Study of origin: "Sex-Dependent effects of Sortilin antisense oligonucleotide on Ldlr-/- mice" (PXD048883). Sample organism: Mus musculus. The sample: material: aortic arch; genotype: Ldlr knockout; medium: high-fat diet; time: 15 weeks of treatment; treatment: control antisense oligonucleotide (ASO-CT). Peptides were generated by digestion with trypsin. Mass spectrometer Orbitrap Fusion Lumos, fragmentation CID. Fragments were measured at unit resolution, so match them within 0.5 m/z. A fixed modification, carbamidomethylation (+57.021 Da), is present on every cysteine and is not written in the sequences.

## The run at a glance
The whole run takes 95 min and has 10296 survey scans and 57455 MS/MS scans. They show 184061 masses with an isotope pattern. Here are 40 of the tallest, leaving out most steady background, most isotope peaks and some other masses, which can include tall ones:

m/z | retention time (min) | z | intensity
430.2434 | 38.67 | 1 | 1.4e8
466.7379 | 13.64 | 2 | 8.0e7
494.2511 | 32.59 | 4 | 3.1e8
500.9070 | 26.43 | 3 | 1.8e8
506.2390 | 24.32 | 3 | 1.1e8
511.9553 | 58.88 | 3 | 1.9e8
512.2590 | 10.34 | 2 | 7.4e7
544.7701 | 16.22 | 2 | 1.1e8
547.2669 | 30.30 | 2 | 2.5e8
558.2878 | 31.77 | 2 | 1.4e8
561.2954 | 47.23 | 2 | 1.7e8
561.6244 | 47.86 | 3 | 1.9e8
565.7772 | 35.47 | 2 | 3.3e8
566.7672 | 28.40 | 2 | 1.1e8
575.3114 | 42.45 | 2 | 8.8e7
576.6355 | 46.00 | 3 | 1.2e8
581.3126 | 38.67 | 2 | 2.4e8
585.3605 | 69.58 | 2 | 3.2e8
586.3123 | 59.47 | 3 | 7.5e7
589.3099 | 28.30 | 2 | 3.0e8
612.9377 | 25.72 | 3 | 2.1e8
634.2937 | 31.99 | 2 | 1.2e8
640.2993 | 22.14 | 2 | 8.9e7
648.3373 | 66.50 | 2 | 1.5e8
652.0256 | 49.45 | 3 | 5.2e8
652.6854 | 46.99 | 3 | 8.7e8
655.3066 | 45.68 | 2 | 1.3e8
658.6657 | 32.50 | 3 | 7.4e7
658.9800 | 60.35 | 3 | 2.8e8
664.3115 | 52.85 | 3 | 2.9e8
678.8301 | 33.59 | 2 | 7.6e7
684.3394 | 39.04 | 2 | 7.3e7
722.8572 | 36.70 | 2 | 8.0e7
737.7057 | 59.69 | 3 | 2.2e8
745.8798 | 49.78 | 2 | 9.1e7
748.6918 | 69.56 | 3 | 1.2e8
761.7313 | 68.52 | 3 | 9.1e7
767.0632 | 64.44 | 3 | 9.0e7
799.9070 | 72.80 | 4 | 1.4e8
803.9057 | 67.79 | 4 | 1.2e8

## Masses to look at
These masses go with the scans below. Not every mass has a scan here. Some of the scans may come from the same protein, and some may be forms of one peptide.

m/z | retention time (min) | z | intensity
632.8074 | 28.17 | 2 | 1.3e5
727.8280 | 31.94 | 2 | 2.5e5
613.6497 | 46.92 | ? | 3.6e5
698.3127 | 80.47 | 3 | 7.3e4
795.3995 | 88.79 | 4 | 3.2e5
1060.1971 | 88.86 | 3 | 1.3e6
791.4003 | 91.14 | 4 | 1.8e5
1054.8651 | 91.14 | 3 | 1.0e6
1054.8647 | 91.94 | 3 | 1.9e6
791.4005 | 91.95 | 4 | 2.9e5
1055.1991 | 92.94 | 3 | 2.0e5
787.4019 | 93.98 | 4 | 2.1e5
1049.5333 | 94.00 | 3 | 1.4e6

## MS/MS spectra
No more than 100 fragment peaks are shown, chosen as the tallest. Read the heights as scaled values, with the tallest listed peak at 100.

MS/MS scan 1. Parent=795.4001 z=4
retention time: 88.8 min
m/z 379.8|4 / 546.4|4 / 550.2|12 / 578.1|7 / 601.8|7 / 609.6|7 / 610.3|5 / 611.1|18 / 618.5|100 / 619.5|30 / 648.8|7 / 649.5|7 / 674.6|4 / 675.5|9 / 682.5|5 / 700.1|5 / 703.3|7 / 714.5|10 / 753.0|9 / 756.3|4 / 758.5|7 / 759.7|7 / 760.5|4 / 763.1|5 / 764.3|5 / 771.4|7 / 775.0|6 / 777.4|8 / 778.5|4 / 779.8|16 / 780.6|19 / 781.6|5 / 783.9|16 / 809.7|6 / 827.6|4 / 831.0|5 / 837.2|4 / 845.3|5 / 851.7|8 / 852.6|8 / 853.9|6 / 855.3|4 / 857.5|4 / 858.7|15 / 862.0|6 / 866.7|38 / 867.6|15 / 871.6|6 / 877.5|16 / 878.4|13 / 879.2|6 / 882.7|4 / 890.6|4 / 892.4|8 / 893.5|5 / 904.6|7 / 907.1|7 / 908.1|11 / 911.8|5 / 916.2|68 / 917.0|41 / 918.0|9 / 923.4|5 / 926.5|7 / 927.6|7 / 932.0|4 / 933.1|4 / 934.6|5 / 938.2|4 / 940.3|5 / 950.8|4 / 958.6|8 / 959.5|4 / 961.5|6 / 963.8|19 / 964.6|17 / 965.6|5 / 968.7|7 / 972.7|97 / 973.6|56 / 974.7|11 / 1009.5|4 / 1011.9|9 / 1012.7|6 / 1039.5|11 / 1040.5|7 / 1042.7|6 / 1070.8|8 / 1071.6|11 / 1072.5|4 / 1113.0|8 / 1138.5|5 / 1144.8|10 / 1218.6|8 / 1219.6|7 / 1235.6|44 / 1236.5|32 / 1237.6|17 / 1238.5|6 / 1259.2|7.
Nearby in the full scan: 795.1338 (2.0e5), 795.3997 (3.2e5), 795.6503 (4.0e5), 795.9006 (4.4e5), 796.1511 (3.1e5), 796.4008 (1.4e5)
Assignment: FDGILGM[+15.9949]GYPHISVNNVLPVFDNLM[+15.9949]QQK - 0.90
From: Cathepsin D (Ctsd, P18242)
Assignments:
ion	m/z
y_4+	550.2
y_10++	618.5
y_6+	777.4
y_6+ isotope	778.5
b_16++	866.7
y_7+	892.4
y_7+ isotope	893.5
b_17++	916.2
b_18++	972.7
y_8+	1039.5
y_8+ isotope	1040.5
y_9+	1138.5
y_10-NH3+	1218.6
y_10-NH3+ isotope	1219.6
y_10+	1235.6
y_10+ isotope	1236.5

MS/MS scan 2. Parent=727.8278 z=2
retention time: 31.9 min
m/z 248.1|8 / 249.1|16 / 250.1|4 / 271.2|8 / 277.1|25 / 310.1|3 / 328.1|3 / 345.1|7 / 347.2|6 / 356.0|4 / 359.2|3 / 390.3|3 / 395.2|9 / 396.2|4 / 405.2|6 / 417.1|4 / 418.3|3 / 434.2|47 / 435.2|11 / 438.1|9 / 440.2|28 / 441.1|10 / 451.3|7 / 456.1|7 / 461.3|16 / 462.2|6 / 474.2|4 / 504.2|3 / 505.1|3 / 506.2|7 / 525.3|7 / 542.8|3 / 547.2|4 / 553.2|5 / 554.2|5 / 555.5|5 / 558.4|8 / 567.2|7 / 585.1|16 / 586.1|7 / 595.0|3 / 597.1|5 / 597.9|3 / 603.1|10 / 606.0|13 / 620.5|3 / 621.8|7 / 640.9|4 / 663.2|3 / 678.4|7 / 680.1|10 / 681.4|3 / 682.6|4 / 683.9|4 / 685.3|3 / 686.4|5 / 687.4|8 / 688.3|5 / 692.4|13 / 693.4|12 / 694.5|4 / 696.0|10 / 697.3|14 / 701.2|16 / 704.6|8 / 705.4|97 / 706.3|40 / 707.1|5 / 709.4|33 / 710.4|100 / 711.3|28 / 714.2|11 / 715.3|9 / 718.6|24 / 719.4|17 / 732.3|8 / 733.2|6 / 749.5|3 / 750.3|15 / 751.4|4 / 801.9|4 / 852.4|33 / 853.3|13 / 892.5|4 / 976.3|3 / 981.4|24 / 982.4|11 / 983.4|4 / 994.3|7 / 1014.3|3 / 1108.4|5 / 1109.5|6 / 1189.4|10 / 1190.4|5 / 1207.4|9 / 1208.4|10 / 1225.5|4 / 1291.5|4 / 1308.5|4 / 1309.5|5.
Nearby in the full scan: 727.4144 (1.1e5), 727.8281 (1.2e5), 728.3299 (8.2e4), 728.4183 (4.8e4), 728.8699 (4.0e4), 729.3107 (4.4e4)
Assignment: EDTQEM[+15.9949]PFNVTK - 0.99
From: NK13 (Serpinb6b, O08804)
Assignments:
ion	m/z
y_2+	248.1
b_3-H2O+	328.1
y_3+	347.2
b_4-H2O+	456.1
y_4+	461.3
y_4+ isotope	462.2
b_4+	474.2
b_5-H2O+	585.1
b_5+	603.1
y_10++	606.0
y_6-H2O+	687.4
y_6+	705.4
y_6+ isotope	706.3
precursor-H2O++	718.6
b_6-H2O+	732.3
b_6+	750.3
b_6+ isotope	751.4
y_7+	852.4
y_7+ isotope	853.3
b_8-H2O+	976.3
y_8+	981.4
y_8+ isotope	982.4
b_8+	994.3
b_9+	1108.4
y_9+	1109.5
b_10+	1207.4
b_11-NH3+	1291.5

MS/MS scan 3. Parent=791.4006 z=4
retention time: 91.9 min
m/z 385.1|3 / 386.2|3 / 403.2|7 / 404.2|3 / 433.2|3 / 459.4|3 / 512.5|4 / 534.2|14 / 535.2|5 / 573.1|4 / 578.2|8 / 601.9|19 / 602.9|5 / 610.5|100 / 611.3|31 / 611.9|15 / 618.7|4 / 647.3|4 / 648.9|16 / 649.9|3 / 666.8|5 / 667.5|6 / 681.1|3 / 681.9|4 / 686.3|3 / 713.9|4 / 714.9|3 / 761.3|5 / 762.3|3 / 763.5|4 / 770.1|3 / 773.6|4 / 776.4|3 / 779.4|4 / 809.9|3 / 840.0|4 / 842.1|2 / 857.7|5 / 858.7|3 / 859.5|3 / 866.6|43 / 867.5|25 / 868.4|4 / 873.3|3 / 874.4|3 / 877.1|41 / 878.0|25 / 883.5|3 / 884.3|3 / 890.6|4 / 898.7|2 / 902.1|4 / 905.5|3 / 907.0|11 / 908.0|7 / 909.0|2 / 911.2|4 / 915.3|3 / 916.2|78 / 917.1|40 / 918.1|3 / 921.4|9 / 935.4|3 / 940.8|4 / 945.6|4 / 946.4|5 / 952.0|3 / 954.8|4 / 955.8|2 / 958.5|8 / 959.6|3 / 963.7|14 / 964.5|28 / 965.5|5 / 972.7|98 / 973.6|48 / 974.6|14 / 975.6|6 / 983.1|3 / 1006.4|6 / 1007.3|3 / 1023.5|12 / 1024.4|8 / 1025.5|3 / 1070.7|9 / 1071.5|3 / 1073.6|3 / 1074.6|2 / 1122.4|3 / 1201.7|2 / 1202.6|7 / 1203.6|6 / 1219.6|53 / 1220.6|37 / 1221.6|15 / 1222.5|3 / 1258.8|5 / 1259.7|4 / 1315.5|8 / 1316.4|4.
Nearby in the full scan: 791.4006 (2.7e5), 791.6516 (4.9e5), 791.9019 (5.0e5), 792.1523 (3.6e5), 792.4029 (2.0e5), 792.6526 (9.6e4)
Compared with scan 1, the neutral mass is about 16.00 Da lighter. Shared peaks include that scan's b_16++, b_17++ and b_18++. Shifted by that mass, divided by the ion's charge: that scan's y_4+ to 534.2, y_6+ to 761.3, y_8+ to 1023.5, y_10+ to 1219.6, y_10++ to 610.5.
Assignment: FDGILGM[+15.9949]GYPHISVNNVLPVFDNLMQQK - 0.90
From: Cathepsin D (Ctsd, P18242)
Assignments:
ion	m/z
y_3+	403.2
y_3+ isotope	404.2
b_4+	433.2
y_4+	534.2
y_4+ isotope	535.2
y_10++	610.5
y_5+	647.3
y_6+	761.3
y_6+ isotope	762.3
b_16++	866.6
b_17-H2O++	907.0
b_17++	916.2
b_18-H2O++	963.7
b_18++	972.7
y_8+	1023.5
y_8+ isotope	1024.4
b_20++	1070.7
y_10+	1219.6
y_10+ isotope	1220.6

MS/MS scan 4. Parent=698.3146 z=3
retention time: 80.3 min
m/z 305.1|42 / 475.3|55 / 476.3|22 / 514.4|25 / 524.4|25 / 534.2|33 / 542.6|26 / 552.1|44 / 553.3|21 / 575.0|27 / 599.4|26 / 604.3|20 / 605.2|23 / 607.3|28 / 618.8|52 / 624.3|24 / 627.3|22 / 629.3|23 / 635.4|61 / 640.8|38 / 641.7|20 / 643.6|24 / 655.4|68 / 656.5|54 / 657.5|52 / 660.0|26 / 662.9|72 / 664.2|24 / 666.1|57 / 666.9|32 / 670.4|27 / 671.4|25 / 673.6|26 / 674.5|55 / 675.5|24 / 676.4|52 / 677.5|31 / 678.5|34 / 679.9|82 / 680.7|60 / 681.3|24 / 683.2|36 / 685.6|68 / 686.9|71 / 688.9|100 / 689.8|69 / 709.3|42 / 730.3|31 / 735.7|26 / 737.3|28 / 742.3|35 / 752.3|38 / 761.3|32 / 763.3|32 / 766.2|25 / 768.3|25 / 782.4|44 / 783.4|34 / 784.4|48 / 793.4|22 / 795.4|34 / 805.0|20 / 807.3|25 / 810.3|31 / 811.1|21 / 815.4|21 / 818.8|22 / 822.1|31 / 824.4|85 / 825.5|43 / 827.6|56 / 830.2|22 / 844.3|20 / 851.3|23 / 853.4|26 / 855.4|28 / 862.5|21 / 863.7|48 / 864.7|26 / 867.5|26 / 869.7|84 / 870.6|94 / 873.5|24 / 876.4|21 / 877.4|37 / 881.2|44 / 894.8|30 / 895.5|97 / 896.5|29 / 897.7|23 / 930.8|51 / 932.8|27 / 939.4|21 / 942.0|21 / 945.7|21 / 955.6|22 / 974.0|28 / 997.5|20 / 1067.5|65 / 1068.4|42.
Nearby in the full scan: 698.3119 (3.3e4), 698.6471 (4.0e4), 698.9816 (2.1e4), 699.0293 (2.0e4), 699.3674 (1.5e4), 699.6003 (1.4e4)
Assignment: LGM[+15.9949]TDAFEEGMADFSGIASK - 0.99
From: NK13 (Serpinb6b, O08804)
Assignments:
ion	m/z
y_3+	305.1
y_5+	475.3
y_5+ isotope	476.3
b_5+ or b_10++	534.2
y_11++	542.6
b_6+	605.2
b_12++	635.4
y_7+	709.3
b_7+	752.3
b_15++	810.3
y_8+	824.4
y_8+ isotope	825.5
b_17++	894.8
y_9+	895.5
y_9+ isotope	896.5
b_19++	974.0
b_10+	1067.5
b_10+ isotope	1068.4

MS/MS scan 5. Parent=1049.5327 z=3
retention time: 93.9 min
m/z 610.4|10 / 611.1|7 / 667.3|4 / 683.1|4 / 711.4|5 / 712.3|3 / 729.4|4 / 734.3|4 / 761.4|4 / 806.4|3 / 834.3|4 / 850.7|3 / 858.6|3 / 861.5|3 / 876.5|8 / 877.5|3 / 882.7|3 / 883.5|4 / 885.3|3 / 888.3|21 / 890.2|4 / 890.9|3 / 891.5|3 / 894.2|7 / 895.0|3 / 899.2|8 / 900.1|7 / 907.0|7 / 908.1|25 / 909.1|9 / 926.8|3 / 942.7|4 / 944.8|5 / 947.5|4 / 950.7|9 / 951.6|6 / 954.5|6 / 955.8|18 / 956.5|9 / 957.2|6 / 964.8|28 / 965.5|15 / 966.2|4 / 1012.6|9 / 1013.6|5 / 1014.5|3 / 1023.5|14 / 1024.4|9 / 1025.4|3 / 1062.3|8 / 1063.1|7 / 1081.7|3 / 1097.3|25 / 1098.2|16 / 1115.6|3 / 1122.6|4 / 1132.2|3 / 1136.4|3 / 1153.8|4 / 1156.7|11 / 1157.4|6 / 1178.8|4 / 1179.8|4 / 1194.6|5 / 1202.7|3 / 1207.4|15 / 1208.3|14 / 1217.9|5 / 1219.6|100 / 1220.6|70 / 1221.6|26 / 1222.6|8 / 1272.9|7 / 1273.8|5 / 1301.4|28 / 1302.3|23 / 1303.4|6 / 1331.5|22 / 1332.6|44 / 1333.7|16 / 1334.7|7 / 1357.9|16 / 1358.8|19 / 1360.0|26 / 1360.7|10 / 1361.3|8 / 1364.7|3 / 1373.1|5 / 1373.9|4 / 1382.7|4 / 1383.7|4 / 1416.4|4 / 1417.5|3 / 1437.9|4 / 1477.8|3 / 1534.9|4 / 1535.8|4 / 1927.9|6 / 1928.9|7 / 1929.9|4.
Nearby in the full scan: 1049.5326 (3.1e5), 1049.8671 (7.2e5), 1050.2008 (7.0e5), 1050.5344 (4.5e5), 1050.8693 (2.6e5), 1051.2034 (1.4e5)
Against scan 3, the neutral mass is about 16.00 Da lighter. Shared peaks include scan 3's y_6+, y_8+, y_10+ and y_10++. Moved by the same mass, divided by the ion's charge: scan 3's b_17++ to 908.1, b_18++ to 964.8, b_20++ to 1062.3.
Assignment: FDGILGMGYPHISVNNVLPVFDNLMQQK - 0.99
From: Cathepsin D (Ctsd, P18242)
Assignments:
ion	m/z
y_10++	610.4
b_7+	734.3
y_6+	761.4
y_7+	876.5
y_7+ isotope	877.5
b_17-H2O++	899.2
b_17++	908.1
b_9+	954.5
b_18++	964.8
y_8+	1023.5
y_8+ isotope	1024.4
b_20++	1062.3
y_19++	1097.3
y_9+	1122.6
y_21++	1207.4
y_10+	1219.6
y_10+ isotope	1220.6
b_12+ or y_23++	1301.4
y_11+	1332.6
y_11+ isotope	1333.7
y_24++	1357.9
a_13+	1360.7
b_18+	1927.9
b_18+ isotope	1928.9

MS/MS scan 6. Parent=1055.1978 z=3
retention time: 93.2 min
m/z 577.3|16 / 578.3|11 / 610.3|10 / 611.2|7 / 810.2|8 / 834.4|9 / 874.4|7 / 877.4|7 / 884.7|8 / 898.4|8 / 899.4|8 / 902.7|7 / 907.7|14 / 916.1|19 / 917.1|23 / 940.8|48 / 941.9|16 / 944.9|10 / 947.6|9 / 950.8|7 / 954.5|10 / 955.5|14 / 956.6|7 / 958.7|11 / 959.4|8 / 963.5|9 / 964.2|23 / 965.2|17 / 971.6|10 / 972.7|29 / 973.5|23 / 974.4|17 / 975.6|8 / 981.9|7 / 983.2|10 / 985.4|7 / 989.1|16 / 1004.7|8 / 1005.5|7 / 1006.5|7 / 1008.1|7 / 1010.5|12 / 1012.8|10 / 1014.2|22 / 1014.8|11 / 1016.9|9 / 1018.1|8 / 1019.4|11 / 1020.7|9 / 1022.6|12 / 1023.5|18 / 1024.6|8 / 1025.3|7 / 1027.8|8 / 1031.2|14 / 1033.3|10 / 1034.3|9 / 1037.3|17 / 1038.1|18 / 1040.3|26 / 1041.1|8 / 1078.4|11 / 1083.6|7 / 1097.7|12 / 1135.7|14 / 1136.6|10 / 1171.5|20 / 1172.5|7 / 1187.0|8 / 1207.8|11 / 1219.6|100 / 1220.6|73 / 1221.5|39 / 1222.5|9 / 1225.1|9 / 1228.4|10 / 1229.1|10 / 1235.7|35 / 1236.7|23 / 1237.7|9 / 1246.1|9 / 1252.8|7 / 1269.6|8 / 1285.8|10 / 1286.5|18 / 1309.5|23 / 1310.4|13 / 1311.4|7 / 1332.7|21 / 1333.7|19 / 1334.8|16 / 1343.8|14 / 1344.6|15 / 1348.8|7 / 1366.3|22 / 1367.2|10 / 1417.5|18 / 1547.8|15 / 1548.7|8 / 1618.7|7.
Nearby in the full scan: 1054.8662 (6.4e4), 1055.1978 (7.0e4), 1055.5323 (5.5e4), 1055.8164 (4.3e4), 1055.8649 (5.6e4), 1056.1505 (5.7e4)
Assignment: FDGILGM[+15.9949]GYPHISVN[+0.9840]NVLPVFDNLMQQK - 0.25; alternatively FDGILGM[+15.9949]GYPHISVNNVLPVFDN[+0.9840]LMQQK - 0.05; alternatively another sequence or form - 0.70
Same sequence; the site is what is uncertain.
From: Cathepsin D (Ctsd, P18242), if the peptide is right
Assignments, taking the likeliest candidate:
ion	m/z
b_15++	810.2
y_8+	1023.5
y_8+ isotope	1024.6
y_19++	1097.7
y_21++	1207.8
y_10+	1219.6
y_10+ isotope	1220.6
y_11+	1332.7
y_11+ isotope	1333.7
y_24++	1366.3
b_15+	1618.7

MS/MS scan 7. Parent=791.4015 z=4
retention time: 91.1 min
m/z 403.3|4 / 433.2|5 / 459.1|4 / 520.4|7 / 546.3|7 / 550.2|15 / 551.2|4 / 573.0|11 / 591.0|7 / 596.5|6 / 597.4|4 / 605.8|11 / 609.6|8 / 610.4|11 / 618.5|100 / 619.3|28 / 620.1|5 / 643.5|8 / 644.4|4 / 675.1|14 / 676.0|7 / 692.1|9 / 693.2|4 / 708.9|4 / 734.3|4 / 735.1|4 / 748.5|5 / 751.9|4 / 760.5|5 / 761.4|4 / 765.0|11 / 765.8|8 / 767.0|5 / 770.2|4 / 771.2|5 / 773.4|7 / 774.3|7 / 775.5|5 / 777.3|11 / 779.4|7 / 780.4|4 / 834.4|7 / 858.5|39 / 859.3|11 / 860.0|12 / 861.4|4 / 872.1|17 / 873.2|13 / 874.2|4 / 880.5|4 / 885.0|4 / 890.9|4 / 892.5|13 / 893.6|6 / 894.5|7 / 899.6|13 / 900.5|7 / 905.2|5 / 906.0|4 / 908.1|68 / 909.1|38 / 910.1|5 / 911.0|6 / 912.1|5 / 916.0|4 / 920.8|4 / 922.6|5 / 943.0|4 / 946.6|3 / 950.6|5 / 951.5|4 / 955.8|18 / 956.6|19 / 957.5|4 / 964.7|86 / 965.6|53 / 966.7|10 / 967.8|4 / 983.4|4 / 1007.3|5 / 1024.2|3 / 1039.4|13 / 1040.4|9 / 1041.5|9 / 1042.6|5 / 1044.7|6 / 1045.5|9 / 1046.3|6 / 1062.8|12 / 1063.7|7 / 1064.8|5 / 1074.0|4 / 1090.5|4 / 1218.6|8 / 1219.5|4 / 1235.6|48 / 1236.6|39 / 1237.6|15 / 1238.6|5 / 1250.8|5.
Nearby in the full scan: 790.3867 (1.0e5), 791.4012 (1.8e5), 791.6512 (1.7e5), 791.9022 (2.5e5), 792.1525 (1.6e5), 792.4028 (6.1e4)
Relative to scan 1, the neutral mass is about 15.99 Da lighter. Recurring here: scan 1's y_4+, y_6+, y_7+, y_8+, y_10+ and y_10++. Shifted by that mass, divided by the ion's charge: scan 1's b_16++ to 858.5, b_17++ to 908.1, b_18++ to 964.7.
Assignment: FDGILGMGYPHISVNNVLPVFDNLM[+15.9949]QQK - 0.90
From: Cathepsin D (Ctsd, P18242)
Assignments:
ion	m/z
y_3+	403.3
b_4+	433.2
b_5+	546.3
y_4+	550.2
y_4+ isotope	551.2
y_10++	618.5
y_11++	675.1
b_7+	734.3
b_8-H2O+	773.4
y_6+	777.3
b_16++	858.5
y_7+	892.5
y_7+ isotope	893.6
b_17++	908.1
b_18++	964.7
y_8+	1039.4
y_8+ isotope	1040.4
b_20++	1062.8
y_10-NH3+	1218.6
y_10-NH3+ isotope	1219.5
y_10+	1235.6
y_10+ isotope	1236.6

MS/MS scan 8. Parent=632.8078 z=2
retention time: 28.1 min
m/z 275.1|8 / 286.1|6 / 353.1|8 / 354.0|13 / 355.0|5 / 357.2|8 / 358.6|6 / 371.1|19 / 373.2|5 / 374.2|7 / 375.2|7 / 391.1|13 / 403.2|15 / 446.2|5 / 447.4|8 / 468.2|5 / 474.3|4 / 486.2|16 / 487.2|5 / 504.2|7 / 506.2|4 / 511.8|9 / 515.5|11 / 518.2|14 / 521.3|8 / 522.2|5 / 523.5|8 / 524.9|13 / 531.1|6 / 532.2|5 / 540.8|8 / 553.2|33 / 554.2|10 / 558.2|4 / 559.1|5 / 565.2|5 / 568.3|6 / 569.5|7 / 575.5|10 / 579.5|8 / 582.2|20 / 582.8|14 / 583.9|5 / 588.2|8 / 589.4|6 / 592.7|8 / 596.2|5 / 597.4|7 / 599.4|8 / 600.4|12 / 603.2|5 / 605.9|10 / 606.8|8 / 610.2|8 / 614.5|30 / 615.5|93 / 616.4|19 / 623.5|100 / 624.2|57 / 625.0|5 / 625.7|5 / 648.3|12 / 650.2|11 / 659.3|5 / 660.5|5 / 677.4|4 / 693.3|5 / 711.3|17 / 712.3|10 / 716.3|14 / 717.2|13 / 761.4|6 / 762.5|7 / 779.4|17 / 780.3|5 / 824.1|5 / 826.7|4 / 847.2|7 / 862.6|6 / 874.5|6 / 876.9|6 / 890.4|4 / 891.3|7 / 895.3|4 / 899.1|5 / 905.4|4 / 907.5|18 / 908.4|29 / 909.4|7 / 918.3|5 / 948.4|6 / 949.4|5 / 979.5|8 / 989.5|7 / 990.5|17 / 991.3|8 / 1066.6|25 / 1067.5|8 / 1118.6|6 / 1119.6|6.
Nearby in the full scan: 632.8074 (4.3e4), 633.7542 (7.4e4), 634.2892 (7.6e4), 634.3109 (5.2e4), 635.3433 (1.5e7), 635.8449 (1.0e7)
Assignment: TPSAEEEFVQK - 0.99
From: Coiled-coil domain-containing protein 9B (Ccdc9b, A3KGF9)
Assignments:
ion	m/z
y_2+	275.1
b_3+	286.1
b_4+	357.2
b_5-H2O+	468.2
b_5+	486.2
b_5+ isotope	487.2
y_4+	521.3
y_10++	582.2
precursor-H2O++	623.5
a_7+	716.3
y_6-H2O+	761.4
y_6-NH3+	762.5
y_6+	779.4
y_6+ isotope	780.3
y_7-H2O+	890.4
b_8+	891.3
y_7+	908.4
y_7+ isotope	909.4
y_8+	979.5
b_9+	990.5
b_9+ isotope	991.3
y_9+	1066.6
y_9+ isotope	1067.5
b_10+	1118.6

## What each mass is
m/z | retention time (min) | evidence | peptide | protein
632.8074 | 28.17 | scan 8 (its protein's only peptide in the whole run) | TPSAEEEFVQK | Ccdc9b (rests on one peptide)
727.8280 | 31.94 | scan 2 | EDTQEM[+15.9949]PFNVTK | Serpinb6b
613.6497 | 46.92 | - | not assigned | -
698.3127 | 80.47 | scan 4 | LGM[+15.9949]TDAFEEGMADFSGIASK | Serpinb6b
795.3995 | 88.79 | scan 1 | FDGILGM[+15.9949]GYPHISVNNVLPVFDNLM[+15.9949]QQK | Ctsd
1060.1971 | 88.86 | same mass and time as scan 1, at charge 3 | FDGILGM[+15.9949]GYPHISVNNVLPVFDNLM[+15.9949]QQK | Ctsd
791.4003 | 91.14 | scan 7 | FDGILGMGYPHISVNNVLPVFDNLM[+15.9949]QQK | Ctsd
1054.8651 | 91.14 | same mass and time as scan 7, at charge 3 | FDGILGMGYPHISVNNVLPVFDNLM[+15.9949]QQK | Ctsd
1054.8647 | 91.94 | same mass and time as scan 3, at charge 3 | FDGILGM[+15.9949]GYPHISVNNVLPVFDNLMQQK | Ctsd
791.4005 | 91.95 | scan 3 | FDGILGM[+15.9949]GYPHISVNNVLPVFDNLMQQK | Ctsd
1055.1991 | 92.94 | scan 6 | FDGILGM[+15.9949]GYPHISVN[+0.9840]NVLPVFDNLMQQK (only a guess) | Ctsd, if the peptide is right
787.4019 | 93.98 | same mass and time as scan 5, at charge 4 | FDGILGMGYPHISVNNVLPVFDNLMQQK | Ctsd
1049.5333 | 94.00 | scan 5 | FDGILGMGYPHISVNNVLPVFDNLMQQK | Ctsd

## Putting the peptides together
- Scans 2 and 4: 2 peptides of NK13 (Serpinb6b, O08804). These scans cover residues 182-193 and 291-310 of its 377 residues.